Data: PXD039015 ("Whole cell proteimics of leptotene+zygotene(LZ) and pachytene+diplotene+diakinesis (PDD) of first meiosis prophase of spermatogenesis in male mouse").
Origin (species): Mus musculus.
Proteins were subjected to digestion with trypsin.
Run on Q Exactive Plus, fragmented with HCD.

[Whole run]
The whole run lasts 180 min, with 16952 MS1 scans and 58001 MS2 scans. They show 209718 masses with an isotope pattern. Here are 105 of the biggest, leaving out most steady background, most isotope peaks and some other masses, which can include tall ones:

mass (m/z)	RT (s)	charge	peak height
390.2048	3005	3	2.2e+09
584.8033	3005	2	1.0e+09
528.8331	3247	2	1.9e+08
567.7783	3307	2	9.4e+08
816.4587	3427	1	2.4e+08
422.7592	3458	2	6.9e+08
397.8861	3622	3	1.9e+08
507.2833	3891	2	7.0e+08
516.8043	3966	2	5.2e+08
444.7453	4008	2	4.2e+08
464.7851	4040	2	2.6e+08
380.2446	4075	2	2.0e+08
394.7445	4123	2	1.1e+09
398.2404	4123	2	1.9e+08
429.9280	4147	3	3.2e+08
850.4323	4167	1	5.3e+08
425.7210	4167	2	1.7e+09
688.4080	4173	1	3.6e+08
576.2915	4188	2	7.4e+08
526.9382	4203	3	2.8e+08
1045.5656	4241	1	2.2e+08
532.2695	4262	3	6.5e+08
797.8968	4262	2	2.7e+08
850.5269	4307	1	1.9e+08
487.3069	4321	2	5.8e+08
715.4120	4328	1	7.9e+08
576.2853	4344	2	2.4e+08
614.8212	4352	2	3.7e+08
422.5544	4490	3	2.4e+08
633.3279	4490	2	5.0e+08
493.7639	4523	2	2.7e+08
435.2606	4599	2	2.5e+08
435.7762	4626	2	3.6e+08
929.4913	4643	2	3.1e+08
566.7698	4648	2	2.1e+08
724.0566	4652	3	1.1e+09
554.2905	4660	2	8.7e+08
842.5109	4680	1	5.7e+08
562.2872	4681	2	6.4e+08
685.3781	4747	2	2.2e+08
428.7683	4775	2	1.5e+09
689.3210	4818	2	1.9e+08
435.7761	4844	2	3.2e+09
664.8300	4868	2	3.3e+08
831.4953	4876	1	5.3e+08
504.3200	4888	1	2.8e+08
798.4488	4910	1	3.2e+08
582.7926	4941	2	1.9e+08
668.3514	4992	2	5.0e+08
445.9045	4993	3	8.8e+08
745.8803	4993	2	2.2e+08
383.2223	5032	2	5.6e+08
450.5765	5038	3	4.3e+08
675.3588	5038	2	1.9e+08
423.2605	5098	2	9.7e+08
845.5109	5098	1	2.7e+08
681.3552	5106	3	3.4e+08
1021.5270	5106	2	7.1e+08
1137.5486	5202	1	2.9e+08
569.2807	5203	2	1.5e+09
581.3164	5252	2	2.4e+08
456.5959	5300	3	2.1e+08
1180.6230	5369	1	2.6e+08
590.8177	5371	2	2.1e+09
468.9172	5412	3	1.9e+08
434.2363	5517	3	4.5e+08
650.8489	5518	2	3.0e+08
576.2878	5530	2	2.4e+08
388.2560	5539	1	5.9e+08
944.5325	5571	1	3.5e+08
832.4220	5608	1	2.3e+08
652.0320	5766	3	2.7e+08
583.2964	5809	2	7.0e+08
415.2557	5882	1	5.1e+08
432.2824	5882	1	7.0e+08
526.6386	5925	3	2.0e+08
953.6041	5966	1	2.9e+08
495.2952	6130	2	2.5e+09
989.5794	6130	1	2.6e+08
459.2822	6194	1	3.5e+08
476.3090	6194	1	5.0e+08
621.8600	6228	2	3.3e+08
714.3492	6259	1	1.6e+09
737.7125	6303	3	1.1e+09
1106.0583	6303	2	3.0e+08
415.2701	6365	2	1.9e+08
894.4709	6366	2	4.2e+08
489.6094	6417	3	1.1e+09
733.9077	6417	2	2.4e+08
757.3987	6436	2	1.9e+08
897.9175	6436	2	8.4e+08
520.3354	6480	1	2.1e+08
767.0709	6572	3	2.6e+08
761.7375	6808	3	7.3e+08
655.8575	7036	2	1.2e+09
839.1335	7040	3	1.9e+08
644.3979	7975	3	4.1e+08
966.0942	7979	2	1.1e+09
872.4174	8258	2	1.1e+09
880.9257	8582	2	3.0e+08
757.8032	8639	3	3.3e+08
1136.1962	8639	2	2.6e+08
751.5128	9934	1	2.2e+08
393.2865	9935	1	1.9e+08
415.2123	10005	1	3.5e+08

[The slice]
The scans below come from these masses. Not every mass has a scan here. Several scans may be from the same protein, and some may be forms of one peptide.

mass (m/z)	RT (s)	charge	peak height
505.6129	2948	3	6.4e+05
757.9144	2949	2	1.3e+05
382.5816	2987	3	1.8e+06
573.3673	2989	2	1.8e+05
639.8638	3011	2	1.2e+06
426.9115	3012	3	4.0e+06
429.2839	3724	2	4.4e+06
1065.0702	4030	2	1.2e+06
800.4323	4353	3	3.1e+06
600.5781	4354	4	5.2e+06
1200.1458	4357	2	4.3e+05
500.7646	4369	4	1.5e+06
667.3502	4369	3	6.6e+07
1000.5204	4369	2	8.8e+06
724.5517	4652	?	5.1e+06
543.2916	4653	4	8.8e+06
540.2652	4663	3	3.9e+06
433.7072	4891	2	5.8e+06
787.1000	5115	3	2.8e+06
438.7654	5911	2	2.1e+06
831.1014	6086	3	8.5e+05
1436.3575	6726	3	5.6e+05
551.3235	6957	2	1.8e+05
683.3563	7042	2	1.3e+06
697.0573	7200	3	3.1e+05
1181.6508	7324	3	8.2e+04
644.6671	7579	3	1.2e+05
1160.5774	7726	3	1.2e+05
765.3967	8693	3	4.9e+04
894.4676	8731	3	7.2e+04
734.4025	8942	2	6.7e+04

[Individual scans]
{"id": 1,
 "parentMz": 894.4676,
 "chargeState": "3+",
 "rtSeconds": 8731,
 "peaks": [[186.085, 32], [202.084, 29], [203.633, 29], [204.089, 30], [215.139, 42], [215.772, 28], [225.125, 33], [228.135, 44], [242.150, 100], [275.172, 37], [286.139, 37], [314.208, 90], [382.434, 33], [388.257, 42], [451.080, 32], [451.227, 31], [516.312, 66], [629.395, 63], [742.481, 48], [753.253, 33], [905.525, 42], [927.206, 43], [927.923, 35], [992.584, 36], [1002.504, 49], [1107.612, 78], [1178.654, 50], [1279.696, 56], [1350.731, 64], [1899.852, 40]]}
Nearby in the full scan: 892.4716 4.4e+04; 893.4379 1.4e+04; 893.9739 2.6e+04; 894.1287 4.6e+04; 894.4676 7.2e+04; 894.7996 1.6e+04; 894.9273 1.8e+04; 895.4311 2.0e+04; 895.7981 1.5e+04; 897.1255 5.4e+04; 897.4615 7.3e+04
Likeliest peptide: unidentified

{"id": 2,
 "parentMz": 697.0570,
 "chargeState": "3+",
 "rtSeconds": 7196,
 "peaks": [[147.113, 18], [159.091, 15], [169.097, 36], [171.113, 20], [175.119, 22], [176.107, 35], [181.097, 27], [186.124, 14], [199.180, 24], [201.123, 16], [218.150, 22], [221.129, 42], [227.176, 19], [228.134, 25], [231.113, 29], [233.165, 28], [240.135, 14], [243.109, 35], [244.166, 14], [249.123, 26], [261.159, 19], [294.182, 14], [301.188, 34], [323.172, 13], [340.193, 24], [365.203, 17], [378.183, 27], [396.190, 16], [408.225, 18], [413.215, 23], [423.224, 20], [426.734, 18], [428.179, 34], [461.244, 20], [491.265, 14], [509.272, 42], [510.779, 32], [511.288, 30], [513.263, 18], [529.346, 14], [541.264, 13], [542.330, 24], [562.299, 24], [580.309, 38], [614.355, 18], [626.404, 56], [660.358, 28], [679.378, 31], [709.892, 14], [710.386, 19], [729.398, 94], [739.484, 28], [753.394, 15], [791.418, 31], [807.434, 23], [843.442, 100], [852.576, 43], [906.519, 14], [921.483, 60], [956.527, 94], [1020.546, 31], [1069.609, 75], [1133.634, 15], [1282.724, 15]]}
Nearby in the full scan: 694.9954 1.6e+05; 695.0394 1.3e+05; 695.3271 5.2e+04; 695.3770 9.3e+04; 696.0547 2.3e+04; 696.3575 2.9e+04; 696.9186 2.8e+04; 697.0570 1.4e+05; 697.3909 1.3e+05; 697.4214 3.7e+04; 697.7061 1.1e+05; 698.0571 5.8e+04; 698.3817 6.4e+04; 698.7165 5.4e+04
Likeliest peptide: PAPAATAVQNVLINPSMIGPK
Confidence: 0.99
Labelled peaks: y1 = 147.113 | b2 = 169.097 | int. AV = 171.113 | int. LI-CO = 199.180 | int. LI = 227.176 | int. VQ = 228.134 | int. APA = 240.135 | int. QN = 243.109 | y2 = 244.166 | y3 = 301.188 | y7++ = 365.203 | b5 = 408.225 | y8-H2O++ = 413.215 | b6-H2O = 491.265 | b6 = 509.272 | int. PAATAV = 511.288 | b7-H2O = 562.299 | b7 = 580.309 | b8 = 679.378 | y7 = 729.398 | b9 = 807.434 | y8 = 843.442 | b10 = 921.483 | y9 = 956.527 | b11 = 1020.546 | y10 = 1069.609 | b12 = 1133.634 | y12 = 1282.724

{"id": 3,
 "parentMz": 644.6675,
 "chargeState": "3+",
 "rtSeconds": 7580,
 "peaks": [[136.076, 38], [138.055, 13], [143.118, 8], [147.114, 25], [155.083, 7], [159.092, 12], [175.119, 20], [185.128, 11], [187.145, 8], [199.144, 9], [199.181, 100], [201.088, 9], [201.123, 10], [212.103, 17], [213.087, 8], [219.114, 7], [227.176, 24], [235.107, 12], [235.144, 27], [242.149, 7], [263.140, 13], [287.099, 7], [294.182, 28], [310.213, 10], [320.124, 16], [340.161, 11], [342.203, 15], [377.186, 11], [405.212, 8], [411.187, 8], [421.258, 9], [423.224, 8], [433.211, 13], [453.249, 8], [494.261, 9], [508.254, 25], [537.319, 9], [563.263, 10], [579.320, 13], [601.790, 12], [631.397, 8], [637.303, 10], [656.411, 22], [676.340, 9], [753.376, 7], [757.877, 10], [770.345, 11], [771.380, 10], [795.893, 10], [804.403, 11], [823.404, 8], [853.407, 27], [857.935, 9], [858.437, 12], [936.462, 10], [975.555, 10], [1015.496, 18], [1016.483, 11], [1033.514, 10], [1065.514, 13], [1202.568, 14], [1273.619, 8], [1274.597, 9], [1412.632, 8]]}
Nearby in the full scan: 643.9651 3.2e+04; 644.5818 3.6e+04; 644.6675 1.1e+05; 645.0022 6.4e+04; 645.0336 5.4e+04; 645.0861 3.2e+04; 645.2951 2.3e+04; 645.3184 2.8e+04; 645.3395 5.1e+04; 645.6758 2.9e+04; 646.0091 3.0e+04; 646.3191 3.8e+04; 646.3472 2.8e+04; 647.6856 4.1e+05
Likeliest peptide: LIDFGLAHEIEDGVEFK
Confidence: 0.99
Labelled peaks: y1 = 147.114 | a2 = 199.181 | b2 = 227.176 | int. GLA = 242.149 | y2 = 294.182 | int. DFG = 320.124 | b3 = 342.203 | y3-H2O = 405.212 | y3 = 423.224 | int. IDFG = 433.211 | y5 = 579.320 | y10++ = 601.790 | y11++ = 637.303 | y6-H2O = 676.340 | y14++ = 795.893 | y15++ = 853.407 | y8 = 936.462 | y9 = 1065.514 | y10 = 1202.568 | y11 = 1273.619

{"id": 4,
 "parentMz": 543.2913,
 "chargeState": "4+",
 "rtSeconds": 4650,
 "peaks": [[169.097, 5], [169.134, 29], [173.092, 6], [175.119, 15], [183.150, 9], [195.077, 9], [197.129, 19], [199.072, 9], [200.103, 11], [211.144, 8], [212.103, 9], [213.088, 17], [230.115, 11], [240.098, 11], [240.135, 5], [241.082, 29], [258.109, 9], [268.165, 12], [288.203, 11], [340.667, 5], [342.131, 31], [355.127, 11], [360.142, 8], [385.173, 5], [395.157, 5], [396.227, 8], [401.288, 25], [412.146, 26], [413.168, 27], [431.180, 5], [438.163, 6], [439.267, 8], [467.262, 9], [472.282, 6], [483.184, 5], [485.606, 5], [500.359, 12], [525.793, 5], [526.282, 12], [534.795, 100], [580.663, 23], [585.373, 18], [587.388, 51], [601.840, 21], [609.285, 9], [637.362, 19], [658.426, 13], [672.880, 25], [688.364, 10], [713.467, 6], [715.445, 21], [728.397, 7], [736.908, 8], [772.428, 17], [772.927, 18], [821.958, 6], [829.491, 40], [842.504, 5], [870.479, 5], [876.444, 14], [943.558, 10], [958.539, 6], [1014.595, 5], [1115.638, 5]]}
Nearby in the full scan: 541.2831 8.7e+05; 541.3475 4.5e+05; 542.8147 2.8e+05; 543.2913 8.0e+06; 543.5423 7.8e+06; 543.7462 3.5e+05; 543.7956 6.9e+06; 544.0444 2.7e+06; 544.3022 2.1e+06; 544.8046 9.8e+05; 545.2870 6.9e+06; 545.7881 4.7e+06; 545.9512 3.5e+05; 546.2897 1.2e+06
Likeliest peptide: (ac)-SETAPVAQAASTATEKPAAAKK
Confidence: 0.99
Labelled peaks: int. AAS-H2O = 212.103 | int. AAS = 230.115 | int. PAA = 240.135 | b2-H2O = 241.082 | int. APV = 268.165 | b3-H2O = 342.131 | b3 = 360.142 | int. PVAQ = 396.227 | b4-H2O = 413.168 | b4 = 431.180 | int. PAAAK = 439.267 | int. PVAQA = 467.262 | y9++ = 472.282 | y18+++ = 580.663 | y6 = 585.373 | y12++ = 601.840 | b6-H2O = 609.285 | y13++ = 637.362 | y14++ = 672.880 | y7 = 713.467 | y15-NH3++ = 728.397 | y15++ = 736.908 | y16++ = 772.428 | y16++ isotope = 772.927 | y17++ = 821.958 | y8 = 842.504 | y18++ = 870.479 | y9 = 943.558 | y10 = 1014.595 | y11 = 1115.638

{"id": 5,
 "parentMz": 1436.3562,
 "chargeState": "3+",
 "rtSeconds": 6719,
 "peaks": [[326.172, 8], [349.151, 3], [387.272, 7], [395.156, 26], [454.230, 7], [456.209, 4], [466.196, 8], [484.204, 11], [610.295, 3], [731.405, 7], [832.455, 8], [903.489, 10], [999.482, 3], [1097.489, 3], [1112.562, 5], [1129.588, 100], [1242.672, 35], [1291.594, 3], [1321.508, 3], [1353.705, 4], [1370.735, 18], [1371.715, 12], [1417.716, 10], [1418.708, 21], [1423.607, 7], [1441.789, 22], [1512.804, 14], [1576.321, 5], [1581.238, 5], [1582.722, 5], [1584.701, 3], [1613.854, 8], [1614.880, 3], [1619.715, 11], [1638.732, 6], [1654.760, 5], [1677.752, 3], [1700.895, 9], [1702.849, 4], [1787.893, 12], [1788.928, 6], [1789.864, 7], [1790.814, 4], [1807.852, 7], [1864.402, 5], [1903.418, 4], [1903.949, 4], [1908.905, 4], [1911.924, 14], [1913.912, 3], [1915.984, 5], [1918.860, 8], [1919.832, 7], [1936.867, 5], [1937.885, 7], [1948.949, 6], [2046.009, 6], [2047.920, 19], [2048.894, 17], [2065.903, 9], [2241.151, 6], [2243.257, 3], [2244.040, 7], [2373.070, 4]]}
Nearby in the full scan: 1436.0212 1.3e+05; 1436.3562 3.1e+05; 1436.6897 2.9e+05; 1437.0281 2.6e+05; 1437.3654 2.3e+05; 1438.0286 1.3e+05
Likeliest peptide: none found

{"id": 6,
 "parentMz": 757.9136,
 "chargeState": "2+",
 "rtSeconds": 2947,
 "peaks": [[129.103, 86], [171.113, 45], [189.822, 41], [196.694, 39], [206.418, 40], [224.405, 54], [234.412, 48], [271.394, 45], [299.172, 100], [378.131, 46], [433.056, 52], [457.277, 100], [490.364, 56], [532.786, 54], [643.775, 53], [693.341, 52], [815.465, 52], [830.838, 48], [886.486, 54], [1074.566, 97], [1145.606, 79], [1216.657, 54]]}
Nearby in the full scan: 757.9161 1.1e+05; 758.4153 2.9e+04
Likeliest peptide: VAQAASTATEKPAAAK
Confidence: 0.90
Labelled peaks: y1-H2O = 129.103 | b2 = 171.113 | b3 = 299.172 | y5 = 457.277 | y8 = 815.465 | y9 = 886.486 | y11 = 1074.566 | y12 = 1145.606 | y13 = 1216.657

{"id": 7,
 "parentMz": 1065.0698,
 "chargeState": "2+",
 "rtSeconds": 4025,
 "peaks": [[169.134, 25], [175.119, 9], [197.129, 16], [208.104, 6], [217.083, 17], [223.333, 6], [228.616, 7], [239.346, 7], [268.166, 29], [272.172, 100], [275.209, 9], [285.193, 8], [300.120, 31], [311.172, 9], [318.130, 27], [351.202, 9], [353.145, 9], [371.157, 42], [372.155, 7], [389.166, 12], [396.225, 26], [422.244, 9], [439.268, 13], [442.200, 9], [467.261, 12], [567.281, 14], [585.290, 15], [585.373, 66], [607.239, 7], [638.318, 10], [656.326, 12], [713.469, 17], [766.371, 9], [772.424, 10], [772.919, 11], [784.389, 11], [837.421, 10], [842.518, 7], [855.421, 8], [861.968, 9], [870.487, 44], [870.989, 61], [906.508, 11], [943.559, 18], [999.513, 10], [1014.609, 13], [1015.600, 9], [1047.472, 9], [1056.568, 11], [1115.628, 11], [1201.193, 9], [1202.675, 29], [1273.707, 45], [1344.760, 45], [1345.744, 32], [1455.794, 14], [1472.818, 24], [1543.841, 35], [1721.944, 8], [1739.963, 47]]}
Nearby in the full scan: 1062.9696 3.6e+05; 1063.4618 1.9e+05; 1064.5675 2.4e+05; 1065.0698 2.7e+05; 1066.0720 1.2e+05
Likeliest peptide: SETAPVAQAASTATEKPAAAKK isolated at M+1
Confidence: 0.99
Labelled peaks: int. PV-CO = 169.134 | int. PV = 197.129 | b2 = 217.083 | int. APV = 268.166 | y2 = 275.209 | b3-H2O = 300.120 | int. PAAA = 311.172 | b3 = 318.130 | b4-H2O = 371.157 | b4 = 389.166 | int. PVAQ = 396.225 | int. PAAAK = 439.268 | int. PVAQA = 467.261 | b6-H2O = 567.281 | b6 = 585.290 | y6 = 585.373 | b7-H2O = 638.318 | b7 = 656.326 | y7 = 713.469 | b8-H2O = 766.371 | y16++ = 772.424 | y16++ isotope = 772.919 | b8 = 784.389 | b9-H2O = 837.421 | y8 = 842.518 | b9 = 855.421 | y18-NH3++ = 861.968 | y18++ = 870.487 | y18++ isotope = 870.989 | y9 = 943.559 | y10 = 1014.609 | y11 = 1115.628 | y12 = 1202.675 | y13 = 1273.707 | y14 = 1344.760 | y15-NH3 = 1455.794 | y15 = 1472.818 | y16 = 1543.841 | y18-H2O = 1721.944 | y18 = 1739.963

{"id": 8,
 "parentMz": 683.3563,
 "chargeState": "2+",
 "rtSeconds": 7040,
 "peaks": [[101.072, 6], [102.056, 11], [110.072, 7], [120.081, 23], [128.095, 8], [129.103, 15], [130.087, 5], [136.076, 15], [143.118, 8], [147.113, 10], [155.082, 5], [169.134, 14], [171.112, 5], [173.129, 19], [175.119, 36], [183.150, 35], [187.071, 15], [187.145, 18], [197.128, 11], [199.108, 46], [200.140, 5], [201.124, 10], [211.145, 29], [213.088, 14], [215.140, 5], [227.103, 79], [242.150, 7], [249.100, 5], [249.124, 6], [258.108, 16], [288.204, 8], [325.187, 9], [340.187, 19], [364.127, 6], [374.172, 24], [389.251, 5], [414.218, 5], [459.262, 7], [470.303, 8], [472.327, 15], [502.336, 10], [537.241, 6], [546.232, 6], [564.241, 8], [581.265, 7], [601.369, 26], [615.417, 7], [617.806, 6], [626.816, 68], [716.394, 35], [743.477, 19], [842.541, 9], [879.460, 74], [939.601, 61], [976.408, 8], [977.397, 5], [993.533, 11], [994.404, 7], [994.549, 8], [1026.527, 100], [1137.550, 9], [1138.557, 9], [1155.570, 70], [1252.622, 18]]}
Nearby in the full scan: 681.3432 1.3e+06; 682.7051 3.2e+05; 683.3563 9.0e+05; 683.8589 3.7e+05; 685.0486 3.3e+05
Likeliest peptide: LPEFYDEALLR
Confidence: 0.99
Labelled peaks: E immonium = 102.056 | F immonium = 120.081 | Y immonium = 136.076 | y1 = 175.119 | a2 = 183.150 | int. PE-CO = 199.108 | b2 = 211.145 | int. PE = 227.103 | y2 = 288.204 | b3 = 340.187 | int. PEF = 374.172 | y4 = 472.327 | y5 = 601.369 | y10-H2O++ = 617.806 | y10++ = 626.816 | y6 = 716.394 | y7 = 879.460 | y8 = 1026.527 | y9 = 1155.570 | y10 = 1252.622
Another precursor seems to contribute: QHDLSPDSNLPVQLLTIR, charge 3, m/z 682.71; its peaks: y3 = 389.251 | y4 = 502.336 | y5 = 615.417 | y6 = 743.477 | y8 = 939.601

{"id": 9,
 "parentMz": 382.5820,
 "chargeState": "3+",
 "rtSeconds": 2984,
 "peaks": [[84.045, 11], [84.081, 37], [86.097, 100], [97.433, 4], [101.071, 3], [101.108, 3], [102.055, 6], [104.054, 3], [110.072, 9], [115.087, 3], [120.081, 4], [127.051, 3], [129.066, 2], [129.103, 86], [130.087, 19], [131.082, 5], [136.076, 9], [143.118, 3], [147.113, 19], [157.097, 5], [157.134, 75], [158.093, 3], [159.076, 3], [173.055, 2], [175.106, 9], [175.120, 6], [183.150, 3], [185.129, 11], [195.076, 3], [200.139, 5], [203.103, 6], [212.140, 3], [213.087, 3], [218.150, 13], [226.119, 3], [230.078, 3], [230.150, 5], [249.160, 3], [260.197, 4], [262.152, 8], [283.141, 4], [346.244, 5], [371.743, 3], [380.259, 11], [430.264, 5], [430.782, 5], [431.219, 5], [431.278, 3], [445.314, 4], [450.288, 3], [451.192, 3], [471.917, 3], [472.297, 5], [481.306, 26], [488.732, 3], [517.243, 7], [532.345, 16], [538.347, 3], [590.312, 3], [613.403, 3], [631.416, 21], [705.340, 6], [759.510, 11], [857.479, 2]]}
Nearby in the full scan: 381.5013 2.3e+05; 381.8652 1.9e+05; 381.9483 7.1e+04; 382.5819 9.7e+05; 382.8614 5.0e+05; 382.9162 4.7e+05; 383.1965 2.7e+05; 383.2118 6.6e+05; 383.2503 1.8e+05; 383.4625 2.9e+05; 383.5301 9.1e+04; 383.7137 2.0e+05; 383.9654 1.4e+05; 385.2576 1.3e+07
Likeliest peptide: AITTKVSVKAK
Confidence: 0.99
Labelled peaks: K-NH3 immonium = 84.081 | L/I immonium = 86.097 | K immonium = 101.108 | y1-H2O = 129.103 | y1-NH3 = 130.087 | y1 = 147.113 | a2 = 157.134 | int. TT-CO = 175.106 | b2 = 185.129 | y2-H2O = 200.139 | int. TT = 203.103 | int. TK-H2O = 212.140 | y2 = 218.150 | int. TK = 230.150 | b5-H2O++ = 249.160 | y3 = 346.244 | y7-NH3++ = 371.743 | y7++ = 380.259 | int. TTKV = 430.264 | y8++ = 430.782 | y4 = 445.314 | y9-H2O++ = 472.297 | y9++ = 481.306 | y5 = 532.345 | y6-H2O = 613.403 | y6 = 631.416 | y7 = 759.510

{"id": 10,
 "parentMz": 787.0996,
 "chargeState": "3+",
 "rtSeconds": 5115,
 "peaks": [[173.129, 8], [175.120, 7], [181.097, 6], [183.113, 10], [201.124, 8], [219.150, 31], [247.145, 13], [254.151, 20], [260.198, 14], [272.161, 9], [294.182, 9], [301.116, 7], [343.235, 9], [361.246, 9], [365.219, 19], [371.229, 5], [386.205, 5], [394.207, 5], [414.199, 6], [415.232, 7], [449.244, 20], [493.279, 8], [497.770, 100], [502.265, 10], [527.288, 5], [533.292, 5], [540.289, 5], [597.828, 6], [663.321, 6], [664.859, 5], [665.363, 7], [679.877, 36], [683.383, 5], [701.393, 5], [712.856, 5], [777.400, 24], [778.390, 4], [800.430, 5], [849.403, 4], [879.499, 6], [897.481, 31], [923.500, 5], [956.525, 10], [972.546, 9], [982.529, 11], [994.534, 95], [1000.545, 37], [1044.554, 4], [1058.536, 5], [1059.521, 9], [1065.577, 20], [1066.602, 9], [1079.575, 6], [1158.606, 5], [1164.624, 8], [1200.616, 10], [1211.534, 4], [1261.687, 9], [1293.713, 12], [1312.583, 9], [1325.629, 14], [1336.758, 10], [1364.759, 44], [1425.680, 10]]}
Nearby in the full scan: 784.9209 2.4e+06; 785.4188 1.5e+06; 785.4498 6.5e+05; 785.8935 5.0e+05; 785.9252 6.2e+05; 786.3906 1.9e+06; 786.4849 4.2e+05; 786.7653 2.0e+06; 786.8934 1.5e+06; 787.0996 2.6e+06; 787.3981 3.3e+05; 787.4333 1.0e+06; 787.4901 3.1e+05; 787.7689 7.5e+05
Likeliest peptide: LSAVSSRPTTPPVAPPQAVSGPNK isolated at M+1
Confidence: 0.99
Labelled peaks: a2 = 173.129 | b2-H2O = 183.113 | b2 = 201.124 | b3-H2O = 254.151 | b3 = 272.161 | int. PPV = 294.182 | a4 = 343.235 | int. PPVA = 365.219 | b4 = 371.229 | int. QAVS = 386.205 | int. APPQ = 394.207 | y4 = 415.232 | y9++ = 449.244 | int. PPQAV = 493.279 | y10++ = 497.770 | y5 = 502.265 | b6-H2O = 527.288 | y11++ = 533.292 | b11-H2O++ = 540.289 | b12++ = 597.828 | y14++ = 679.877 | b7-H2O = 683.383 | b7 = 701.393 | y8 = 800.430 | y9 = 897.481 | b20++ = 972.546 | b10-H2O = 982.529 | y10 = 994.534 | b10 = 1000.545 | y11 = 1065.577 | y22++ = 1079.575 | y12 = 1164.624 | y13 = 1261.687 | b13 = 1293.713 | a14 = 1336.758 | b14 = 1364.759

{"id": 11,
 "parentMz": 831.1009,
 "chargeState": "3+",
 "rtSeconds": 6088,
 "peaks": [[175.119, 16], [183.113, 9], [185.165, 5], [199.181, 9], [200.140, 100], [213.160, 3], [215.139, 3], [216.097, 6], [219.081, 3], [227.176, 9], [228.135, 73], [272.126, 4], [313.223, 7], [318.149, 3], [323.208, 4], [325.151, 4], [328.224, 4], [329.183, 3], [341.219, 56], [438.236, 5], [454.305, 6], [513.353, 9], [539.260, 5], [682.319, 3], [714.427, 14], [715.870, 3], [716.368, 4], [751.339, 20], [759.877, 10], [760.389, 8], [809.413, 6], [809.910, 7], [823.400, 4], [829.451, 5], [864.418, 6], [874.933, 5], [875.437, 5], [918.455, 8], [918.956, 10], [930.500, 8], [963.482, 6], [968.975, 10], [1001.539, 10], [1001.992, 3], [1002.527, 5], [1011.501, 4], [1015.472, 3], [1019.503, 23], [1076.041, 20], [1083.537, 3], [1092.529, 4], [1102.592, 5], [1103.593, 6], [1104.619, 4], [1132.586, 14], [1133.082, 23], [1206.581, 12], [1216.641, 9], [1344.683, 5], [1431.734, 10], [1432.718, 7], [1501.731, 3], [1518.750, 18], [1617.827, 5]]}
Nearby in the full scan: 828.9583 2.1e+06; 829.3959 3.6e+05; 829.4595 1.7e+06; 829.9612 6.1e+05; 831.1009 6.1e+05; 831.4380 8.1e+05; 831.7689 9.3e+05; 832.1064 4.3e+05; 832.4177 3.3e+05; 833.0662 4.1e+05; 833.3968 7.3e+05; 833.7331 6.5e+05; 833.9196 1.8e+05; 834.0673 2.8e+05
Likeliest peptide: NILITTSMVSSQNTATDSNPLKR
Confidence: 0.99
Labelled peaks: y1 = 175.119 | int. IL-CO = 199.181 | a2 = 200.140 | int. IT = 215.139 | int. SQ = 216.097 | int. SM = 219.081 | int. IL = 227.176 | b2 = 228.135 | a3 = 313.223 | int. SMV = 318.149 | b3-H2O = 323.208 | int. LIT = 328.224 | b3 = 341.219 | b4 = 454.305 | y4 = 513.353 | y6 = 714.427 | y13++ = 716.368 | y14++ = 759.877 | y15++ = 809.413 | y15++ isotope = 809.910 | y7 = 829.451 | y16++ = 874.933 | y16++ isotope = 875.437 | y17++ = 918.455 | y17++ isotope = 918.956 | y8 = 930.500 | y18++ = 968.975 | y9 = 1001.539 | y19++ = 1019.503 | y20++ = 1076.041 | y10 = 1102.592 | y10 isotope = 1103.593 | y21++ = 1132.586 | y21++ isotope = 1133.082 | y11 = 1216.641 | y12 = 1344.683 | y13 = 1431.734 | y14-NH3 = 1501.731 | y14 = 1518.750 | y15 = 1617.827

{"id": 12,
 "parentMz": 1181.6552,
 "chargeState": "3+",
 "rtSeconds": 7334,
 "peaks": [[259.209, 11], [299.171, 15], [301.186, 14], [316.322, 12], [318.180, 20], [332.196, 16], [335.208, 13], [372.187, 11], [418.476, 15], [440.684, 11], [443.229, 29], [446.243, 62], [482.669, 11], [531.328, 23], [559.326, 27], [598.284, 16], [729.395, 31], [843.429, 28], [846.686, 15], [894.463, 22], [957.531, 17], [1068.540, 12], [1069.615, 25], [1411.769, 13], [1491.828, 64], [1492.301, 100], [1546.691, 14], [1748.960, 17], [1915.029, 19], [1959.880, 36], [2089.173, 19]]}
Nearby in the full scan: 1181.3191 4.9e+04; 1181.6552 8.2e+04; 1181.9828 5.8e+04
Likeliest peptide: FAVQIPPSQSTPAKPAPAATAVQNVLINPSMIGPK isolated at M+2
Confidence: 0.35
Other candidates: FAVQIPPSQSTPAKPAPAATAVQN(deam)VLINPSMIGPK isolated at M+1 - 0.15; FAVQIPPSQSTPAKPAPAATAVQ(deam)NVLINPSMIGPK isolated at M+1 - 0.05
Labelled peaks (best match): int. AVQ = 299.171 | y3 = 301.186 | b3 = 318.180 | b4 = 446.243 | a5 = 531.328 | b5 = 559.326 | int. PPSQST = 598.284 | y7 = 729.395 | y8 = 843.429 | y10 = 1069.615 | y30++ = 1491.828 | y21 = 2089.173

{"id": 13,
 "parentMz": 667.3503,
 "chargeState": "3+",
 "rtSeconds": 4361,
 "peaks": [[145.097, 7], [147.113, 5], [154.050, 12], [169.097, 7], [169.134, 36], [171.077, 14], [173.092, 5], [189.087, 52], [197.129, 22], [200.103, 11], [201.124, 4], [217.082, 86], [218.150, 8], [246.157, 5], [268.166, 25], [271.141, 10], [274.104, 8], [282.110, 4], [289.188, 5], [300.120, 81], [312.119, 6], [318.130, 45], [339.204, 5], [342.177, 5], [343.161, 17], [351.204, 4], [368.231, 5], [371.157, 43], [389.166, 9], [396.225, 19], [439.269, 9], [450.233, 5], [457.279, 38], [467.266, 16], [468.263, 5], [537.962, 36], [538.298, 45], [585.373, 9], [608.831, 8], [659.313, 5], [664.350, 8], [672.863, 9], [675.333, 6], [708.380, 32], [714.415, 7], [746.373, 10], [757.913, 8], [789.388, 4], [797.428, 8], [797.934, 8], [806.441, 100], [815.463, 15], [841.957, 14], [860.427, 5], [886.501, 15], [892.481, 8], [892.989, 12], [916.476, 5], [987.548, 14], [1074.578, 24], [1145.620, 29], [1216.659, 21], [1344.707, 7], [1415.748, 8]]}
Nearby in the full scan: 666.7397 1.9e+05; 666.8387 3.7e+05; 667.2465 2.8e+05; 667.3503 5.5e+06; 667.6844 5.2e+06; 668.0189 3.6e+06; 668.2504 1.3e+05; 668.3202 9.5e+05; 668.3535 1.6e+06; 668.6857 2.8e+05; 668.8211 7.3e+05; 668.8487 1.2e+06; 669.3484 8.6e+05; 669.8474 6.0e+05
Relative to scan 6, this peptide measures about 485.22 Da heavier. Recurring here: that scan's y5, y8, y9, y11, y12 and y13.
Likeliest peptide: SETAPVAQAASTATEKPAAAK
Confidence: 0.99
Labelled peaks: y3++ = 145.097 | y1 = 147.113 | int. AP = 169.097 | int. PV-CO = 169.134 | int. TA = 173.092 | a2 = 189.087 | int. PV = 197.129 | int. AQ = 200.103 | y2-NH3 = 201.124 | b2 = 217.082 | y2 = 218.150 | int. APV = 268.166 | int. AQA = 271.141 | y3 = 289.188 | b3-H2O = 300.120 | b3 = 318.130 | int. APVA = 339.204 | int. AQAA = 342.177 | int. KPAA = 368.231 | b4-H2O = 371.157 | b4 = 389.166 | int. PVAQ = 396.225 | y5 = 457.279 | int. PVAQAA = 538.298 | y6 = 585.373 | y13++ = 608.831 | y14-NH3++ = 664.350 | y14++ = 672.863 | y15++ = 708.380 | y7 = 714.415 | y16++ = 757.913 | y17-H2O++ = 797.428 | y17-NH3++ = 797.934 | y17++ = 806.441 | y8 = 815.463 | y18++ = 841.957 | y9 = 886.501 | y19++ = 892.481 | y19++ isotope = 892.989 | y10 = 987.548 | y11 = 1074.578 | y12 = 1145.620 | y13 = 1216.659 | y14 = 1344.707 | y15 = 1415.748

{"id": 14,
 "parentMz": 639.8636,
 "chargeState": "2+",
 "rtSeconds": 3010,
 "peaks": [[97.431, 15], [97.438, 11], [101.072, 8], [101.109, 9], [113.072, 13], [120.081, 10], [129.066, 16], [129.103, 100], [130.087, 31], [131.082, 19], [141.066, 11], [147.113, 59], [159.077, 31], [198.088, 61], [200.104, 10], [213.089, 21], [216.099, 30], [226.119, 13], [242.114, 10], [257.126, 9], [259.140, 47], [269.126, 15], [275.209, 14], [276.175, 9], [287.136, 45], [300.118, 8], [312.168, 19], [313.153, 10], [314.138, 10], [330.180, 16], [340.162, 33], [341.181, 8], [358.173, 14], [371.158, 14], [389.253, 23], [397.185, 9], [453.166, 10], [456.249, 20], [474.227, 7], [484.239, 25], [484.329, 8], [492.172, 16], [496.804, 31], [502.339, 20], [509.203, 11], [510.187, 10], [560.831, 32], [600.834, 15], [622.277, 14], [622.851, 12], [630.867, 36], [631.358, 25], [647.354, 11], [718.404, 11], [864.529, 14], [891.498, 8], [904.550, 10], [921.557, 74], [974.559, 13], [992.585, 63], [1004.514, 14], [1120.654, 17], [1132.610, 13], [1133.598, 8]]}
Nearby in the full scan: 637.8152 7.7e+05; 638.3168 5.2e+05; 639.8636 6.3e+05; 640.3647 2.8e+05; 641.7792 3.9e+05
Likeliest peptide: GTGAAGSFKLNKK
Confidence: 0.99
Labelled peaks: int. GA-CO = 101.072 | K immonium = 101.109 | F immonium = 120.081 | int. GA = 129.066 | y1-H2O = 129.103 | y1-NH3 = 130.087 | a2 = 131.082 | b2-H2O = 141.066 | y1 = 147.113 | b2 = 159.077 | b3-H2O = 198.088 | int. GAA = 200.104 | b3 = 216.099 | int. GAAG = 257.126 | a4 = 259.140 | b4-H2O = 269.126 | y2 = 275.209 | b4 = 287.136 | a5 = 330.180 | b5-H2O = 340.162 | b5 = 358.173 | y3 = 389.253 | b6-H2O = 397.185 | y4-H2O = 484.329 | y9++ = 496.804 | y4 = 502.339 | y11++ = 560.831 | precursor-H2O++ = 630.867 | precursor-NH3++ = 631.358 | y7 = 864.529 | y8 = 921.557 | y9 = 992.585 | b11 = 1004.514 | y11 = 1120.654 | b12 = 1132.610

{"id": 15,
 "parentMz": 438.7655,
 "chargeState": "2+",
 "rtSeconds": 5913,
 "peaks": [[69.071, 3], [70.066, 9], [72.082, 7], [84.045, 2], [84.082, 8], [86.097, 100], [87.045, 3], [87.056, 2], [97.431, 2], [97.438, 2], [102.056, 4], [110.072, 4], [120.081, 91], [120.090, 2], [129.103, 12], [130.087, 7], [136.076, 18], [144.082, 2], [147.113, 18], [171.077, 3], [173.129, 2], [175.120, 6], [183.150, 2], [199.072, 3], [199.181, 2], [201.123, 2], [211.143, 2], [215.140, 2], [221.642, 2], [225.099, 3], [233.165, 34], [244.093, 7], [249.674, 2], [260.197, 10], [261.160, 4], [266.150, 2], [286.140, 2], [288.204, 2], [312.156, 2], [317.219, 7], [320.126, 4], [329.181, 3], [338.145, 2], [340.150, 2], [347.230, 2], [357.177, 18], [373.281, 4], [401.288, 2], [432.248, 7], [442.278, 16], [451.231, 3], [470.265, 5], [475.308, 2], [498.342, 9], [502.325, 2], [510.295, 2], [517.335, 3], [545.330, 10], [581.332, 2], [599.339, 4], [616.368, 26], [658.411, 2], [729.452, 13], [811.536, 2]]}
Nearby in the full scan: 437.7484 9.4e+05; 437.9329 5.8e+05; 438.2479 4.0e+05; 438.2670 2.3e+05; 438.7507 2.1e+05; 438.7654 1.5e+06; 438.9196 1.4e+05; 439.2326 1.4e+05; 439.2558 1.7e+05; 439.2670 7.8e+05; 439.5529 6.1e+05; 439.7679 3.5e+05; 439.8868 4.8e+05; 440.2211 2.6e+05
Likeliest peptide: FLNELLK
Confidence: 0.80
Other candidates: FLNELIK - 0.20
Labelled peaks (best match): E-H2O immonium = 84.045 | K-NH3 immonium = 84.082 | L/I immonium = 86.097 | N immonium = 87.056 | E immonium = 102.056 | F immonium = 120.081 | y1-H2O = 129.103 | y1-NH3 = 130.087 | y1 = 147.113 | a2 = 233.165 | int. NE = 244.093 | y2 = 260.197 | b2 = 261.160 | int. LNE = 357.177 | y3 = 373.281 | int. LNEL = 470.265 | y4 = 502.325 | y5-NH3 = 599.339 | y5 = 616.368 | y6 = 729.452
Another precursor seems to contribute: ESLIDGIK, charge 2, m/z 437.75; its peaks: y3 = 317.219 | y4 = 432.248 | y5 = 545.330 | y6 = 658.411

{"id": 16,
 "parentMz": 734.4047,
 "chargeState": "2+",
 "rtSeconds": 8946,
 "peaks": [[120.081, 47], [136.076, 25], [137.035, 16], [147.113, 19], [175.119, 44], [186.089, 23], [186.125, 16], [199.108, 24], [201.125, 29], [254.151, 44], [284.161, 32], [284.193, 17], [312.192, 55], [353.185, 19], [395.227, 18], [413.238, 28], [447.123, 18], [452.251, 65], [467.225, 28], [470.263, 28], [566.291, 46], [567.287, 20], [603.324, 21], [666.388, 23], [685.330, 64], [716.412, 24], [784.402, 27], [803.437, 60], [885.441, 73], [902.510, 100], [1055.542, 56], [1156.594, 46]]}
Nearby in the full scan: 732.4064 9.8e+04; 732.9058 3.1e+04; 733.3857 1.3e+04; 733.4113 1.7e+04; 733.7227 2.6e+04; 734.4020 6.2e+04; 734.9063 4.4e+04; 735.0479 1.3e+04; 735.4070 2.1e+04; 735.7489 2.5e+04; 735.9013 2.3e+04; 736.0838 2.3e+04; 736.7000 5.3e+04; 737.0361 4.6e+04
Likeliest peptide: (pyro)-QGLANVVSLEWLR
Confidence: 0.99
Labelled peaks: y1 = 175.119 | a3 = 254.151 | b4 = 353.185 | b5 = 467.225 | b6 = 566.291 | y4 = 603.324 | y5 = 716.412 | y6 = 803.437 | y7 = 902.510

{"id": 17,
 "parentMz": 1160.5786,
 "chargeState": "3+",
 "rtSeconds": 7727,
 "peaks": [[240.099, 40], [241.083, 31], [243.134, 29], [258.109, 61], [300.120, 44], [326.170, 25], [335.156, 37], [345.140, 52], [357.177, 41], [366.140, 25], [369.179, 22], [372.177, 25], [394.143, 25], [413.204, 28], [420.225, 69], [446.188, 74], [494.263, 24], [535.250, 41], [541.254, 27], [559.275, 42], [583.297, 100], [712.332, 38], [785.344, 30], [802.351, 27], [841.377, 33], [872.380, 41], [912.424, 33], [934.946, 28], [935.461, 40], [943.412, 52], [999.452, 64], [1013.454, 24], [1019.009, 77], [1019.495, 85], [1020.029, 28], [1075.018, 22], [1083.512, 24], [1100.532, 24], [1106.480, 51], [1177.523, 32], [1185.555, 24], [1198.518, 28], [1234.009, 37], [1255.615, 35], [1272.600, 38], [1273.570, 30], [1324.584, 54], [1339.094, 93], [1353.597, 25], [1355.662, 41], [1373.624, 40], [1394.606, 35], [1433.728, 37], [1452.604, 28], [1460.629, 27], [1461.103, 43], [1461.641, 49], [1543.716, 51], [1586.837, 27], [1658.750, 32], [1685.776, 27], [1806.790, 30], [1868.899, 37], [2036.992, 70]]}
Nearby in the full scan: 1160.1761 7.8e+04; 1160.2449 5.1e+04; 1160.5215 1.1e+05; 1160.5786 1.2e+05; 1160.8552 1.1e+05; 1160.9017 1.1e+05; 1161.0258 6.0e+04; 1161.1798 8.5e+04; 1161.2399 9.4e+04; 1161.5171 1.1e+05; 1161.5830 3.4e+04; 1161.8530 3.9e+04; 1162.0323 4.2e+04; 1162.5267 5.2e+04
Likeliest peptide: unidentified

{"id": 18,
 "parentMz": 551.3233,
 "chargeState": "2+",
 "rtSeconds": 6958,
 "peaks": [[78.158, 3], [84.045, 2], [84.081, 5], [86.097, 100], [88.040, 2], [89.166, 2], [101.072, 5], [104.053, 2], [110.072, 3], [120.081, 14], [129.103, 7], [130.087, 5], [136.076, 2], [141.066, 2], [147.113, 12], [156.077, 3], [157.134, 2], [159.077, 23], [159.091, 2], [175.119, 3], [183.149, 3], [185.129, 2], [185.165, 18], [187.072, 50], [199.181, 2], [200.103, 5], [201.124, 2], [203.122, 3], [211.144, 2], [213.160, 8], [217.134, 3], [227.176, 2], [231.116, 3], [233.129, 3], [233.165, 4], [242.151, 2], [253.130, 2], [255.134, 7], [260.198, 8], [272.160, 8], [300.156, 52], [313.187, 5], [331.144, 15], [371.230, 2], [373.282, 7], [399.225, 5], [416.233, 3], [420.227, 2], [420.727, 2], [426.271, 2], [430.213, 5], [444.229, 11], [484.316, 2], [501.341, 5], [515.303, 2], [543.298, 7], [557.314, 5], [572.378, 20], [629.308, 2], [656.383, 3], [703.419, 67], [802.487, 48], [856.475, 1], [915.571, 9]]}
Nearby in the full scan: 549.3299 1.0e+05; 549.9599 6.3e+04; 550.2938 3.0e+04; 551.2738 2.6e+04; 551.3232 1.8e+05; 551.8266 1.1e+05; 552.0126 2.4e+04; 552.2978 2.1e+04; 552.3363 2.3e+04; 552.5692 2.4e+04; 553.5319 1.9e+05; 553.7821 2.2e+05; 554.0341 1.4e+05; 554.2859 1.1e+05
Likeliest peptide: DALVMAQILK
Confidence: 0.99
Labelled peaks: Q-NH3 immonium = 84.045 | K-NH3 immonium = 84.081 | L/I immonium = 86.097 | a1 = 88.040 | Q immonium = 101.072 | M immonium = 104.053 | y1-H2O = 129.103 | y1-NH3 = 130.087 | y1 = 147.113 | int. AL-CO = 157.134 | a2 = 159.077 | int. AL = 185.129 | int. LV-CO = 185.165 | b2 = 187.072 | int. IL-CO = 199.181 | int. AQ = 200.103 | int. VM-CO = 203.122 | int. LV = 213.160 | int. IL = 227.176 | int. VM = 231.116 | int. QI = 242.151 | y2 = 260.198 | a3 = 272.160 | b3 = 300.156 | int. AQI = 313.187 | int. MAQ = 331.144 | a4 = 371.230 | y3 = 373.282 | b4 = 399.225 | int. AQIL = 426.271 | int. VMAQ = 430.213 | int. MAQI = 444.229 | y4-NH3 = 484.316 | y4 = 501.341 | y5 = 572.378 | y6 = 703.419 | y7 = 802.487 | y8 = 915.571

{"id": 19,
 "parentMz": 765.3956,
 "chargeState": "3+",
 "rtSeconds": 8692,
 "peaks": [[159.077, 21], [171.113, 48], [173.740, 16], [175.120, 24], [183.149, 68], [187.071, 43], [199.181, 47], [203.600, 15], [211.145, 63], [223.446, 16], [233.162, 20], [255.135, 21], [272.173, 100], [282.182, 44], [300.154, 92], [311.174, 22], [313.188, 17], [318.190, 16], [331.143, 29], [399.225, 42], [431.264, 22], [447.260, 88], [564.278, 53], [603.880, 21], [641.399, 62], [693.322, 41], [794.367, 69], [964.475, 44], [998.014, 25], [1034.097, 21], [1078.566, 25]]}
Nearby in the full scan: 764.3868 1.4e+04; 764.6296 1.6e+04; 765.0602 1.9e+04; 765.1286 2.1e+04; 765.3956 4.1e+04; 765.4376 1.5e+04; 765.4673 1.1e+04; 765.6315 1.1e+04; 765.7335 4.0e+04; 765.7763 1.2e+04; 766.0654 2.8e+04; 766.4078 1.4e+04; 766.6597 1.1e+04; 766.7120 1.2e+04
Likeliest peptide: DALVMAQILKDMGITEYEPR isolated at M+1
Confidence: 0.90
Labelled peaks: a2 = 159.077 | int. GI = 171.113 | y1 = 175.120 | b2 = 187.071 | y2 = 272.173 | b3 = 300.154 | int. AQI = 313.188 | int. MAQ = 331.143 | b4 = 399.225 | y4 = 564.278 | y5 = 693.322 | y6 = 794.367 | y8 = 964.475

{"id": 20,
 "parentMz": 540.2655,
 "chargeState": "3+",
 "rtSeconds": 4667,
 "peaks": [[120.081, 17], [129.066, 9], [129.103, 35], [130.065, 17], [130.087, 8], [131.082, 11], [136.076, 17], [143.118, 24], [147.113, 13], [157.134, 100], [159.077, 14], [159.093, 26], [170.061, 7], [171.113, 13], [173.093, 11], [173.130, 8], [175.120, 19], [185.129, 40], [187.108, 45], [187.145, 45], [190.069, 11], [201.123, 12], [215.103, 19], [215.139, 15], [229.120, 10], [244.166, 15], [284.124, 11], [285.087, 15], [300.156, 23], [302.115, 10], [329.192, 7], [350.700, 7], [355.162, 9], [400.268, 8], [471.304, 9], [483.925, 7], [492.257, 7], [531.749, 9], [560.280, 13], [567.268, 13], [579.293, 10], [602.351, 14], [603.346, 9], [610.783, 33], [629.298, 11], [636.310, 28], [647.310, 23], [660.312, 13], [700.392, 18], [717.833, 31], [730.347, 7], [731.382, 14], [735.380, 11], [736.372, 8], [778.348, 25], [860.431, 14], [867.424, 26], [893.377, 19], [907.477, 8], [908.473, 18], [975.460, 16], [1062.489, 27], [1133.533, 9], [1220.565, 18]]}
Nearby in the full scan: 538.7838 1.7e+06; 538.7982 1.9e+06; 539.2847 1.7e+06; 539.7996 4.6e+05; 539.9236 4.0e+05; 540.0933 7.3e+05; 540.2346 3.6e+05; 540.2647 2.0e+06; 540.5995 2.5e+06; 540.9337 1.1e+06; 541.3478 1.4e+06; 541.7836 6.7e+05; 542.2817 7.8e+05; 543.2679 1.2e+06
Likeliest peptide: ALDVSASDEEMARPK
Confidence: 0.99
Labelled peaks: y1-H2O = 129.103 | y1-NH3 = 130.087 | y1 = 147.113 | a2 = 157.134 | b2 = 185.129 | y2 = 244.166 | b3 = 300.156 | y3 = 400.268 | y4 = 471.304 | y9++ = 531.749 | y10++ = 567.268 | y5 = 602.351 | y11++ = 610.783 | y12++ = 660.312 | y13++ = 717.833 | y6 = 731.382 | y7 = 860.431 | y8 = 975.460 | y9 = 1062.489 | y10 = 1133.533 | y11 = 1220.565

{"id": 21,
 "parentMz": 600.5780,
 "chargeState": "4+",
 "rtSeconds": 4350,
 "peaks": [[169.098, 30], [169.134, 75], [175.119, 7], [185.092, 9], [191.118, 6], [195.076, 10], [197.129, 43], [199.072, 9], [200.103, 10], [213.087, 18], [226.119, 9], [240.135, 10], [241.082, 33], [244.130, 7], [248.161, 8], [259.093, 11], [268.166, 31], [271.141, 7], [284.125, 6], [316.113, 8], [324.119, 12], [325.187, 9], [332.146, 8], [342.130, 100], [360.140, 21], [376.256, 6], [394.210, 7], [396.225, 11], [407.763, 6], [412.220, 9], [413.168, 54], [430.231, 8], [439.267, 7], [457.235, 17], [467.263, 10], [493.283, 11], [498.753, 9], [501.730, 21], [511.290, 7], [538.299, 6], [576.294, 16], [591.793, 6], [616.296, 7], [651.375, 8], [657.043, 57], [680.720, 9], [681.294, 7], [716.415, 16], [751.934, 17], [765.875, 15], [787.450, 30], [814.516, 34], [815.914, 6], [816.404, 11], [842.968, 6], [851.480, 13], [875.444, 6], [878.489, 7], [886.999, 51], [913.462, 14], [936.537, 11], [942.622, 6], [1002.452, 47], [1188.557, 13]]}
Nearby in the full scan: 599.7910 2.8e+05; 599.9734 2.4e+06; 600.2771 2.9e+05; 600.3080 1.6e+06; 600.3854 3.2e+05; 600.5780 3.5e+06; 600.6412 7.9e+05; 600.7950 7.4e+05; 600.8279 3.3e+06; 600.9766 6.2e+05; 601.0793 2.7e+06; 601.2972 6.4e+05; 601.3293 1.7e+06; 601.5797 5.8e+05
Compared with scan 4, the neutral mass is about 229.15 Da heavier. Shared peaks include scan 4's b3. Shifted by that mass, divided by the ion's charge: that scan's y6 to 814.516 (y8 here), y12++ to 716.415 (y14++ here), y13++ to 751.934 (y15++ here), y14++ to 787.450 (y16++ here), y15++ to 851.480 (y17++ here).
Likeliest peptide: (ac)-SETAPVAQAASTATEKPAAAKKTK
Confidence: 0.99
Labelled peaks: int. PV-CO = 169.134 | int. PV = 197.129 | int. AQ = 200.103 | int. PAA = 240.135 | b2-H2O = 241.082 | y2 = 248.161 | b2 = 259.093 | int. AQA = 271.141 | a3 = 332.146 | b3-H2O = 342.130 | b3 = 360.140 | y3 = 376.256 | int. PVAQ = 396.225 | y8++ = 407.763 | b4-H2O = 413.168 | int. ATEK = 430.231 | int. PAAAK = 439.267 | int. PVAQA = 467.263 | int. PVAQAA = 538.299 | y20+++ = 657.043 | y21+++ = 680.720 | y14++ = 716.415 | y15++ = 751.934 | y16++ = 787.450 | y8 = 814.516 | y17-NH3++ = 842.968 | y17++ = 851.480 | y18-NH3++ = 878.489 | y18++ = 886.999 | y19++ = 936.537
Another precursor seems to contribute: APVGSVVSVPSHSSASSDK, charge 3, m/z 599.97; its peaks: b2 = 169.098 | b3 = 268.166 | b4 = 325.187 | b5 = 412.220 | b6 = 511.290 | y10 = 1002.452 | y12 = 1188.557

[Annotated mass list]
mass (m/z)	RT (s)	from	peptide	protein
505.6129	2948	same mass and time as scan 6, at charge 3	VAQAASTATEKPAAAK	H1-1
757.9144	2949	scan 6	VAQAASTATEKPAAAK	H1-1
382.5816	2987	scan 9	AITTKVSVKAK	H1-1
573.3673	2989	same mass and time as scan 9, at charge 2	AITTKVSVKAK	H1-1
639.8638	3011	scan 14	GTGAAGSFKLNKK	H1-1
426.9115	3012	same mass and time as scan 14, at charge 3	GTGAAGSFKLNKK	H1-1
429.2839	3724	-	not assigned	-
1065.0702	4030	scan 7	SETAPVAQAASTATEKPAAAKK isolated at M+1	H1-1
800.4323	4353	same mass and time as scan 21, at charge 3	(ac)-SETAPVAQAASTATEKPAAAKKTK	H1-1
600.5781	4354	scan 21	(ac)-SETAPVAQAASTATEKPAAAKKTK	H1-1
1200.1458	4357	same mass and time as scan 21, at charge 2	(ac)-SETAPVAQAASTATEKPAAAKKTK	H1-1
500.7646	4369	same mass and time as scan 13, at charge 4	SETAPVAQAASTATEKPAAAK	H1-1
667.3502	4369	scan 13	SETAPVAQAASTATEKPAAAK	H1-1
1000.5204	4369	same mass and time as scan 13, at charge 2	SETAPVAQAASTATEKPAAAK	H1-1
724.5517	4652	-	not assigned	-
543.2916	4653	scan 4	(ac)-SETAPVAQAASTATEKPAAAKK	H1-1
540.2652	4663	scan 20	ALDVSASDEEMARPK	Apeh
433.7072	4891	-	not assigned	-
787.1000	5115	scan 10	LSAVSSRPTTPPVAPPQAVSGPNK isolated at M+1	Taf9b
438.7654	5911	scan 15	FLNELLK (I or L uncertain)	Ube3c (or a close relative)
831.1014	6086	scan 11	NILITTSMVSSQNTATDSNPLKR	Taf9b
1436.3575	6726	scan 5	not assigned	-
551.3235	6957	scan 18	DALVMAQILK	Taf9b
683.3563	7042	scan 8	LPEFYDEALLR	Ube3c
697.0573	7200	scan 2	PAPAATAVQNVLINPSMIGPK	Taf9b
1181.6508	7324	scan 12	FAVQIPPSQSTPAKPAPAATAVQNVLINPSMIGPK isolated at M+2 (only a guess)	Taf9b, if the peptide is right
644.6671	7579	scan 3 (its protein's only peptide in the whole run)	LIDFGLAHEIEDGVEFK	Dapk2 (rests on one peptide)
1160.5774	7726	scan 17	not assigned	-
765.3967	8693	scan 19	DALVMAQILKDMGITEYEPR isolated at M+1	Taf9b
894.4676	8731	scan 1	not assigned	-
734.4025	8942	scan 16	(pyro)-QGLANVVSLEWLR	Ube3c

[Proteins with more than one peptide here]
- Scans 2, 10, 11, 18 and 19: 5 peptides of Transcription initiation factor TFIID subunit 9B (Taf9b, Q6NZA9). These scans cover residues 15-34, 146-169 and 195-238 of its 249 residues. Scan 12 may belong here too.
- Scans 4, 6, 7, 9, 13, 14 and 21: 6 peptides of Histone H1.1 (H1-1, P43275). These scans cover residues 2-25, 100-112 and 117-127 of its 213 residues.
- Scans 8, 15 and 16: 3 peptides of Ubiquitin-protein ligase E3C (Ube3c, Q80U95). These scans cover residues 776-782, 941-953 and 1057-1067 of its 1083 residues. 1 of the peptides could also come from a close relative.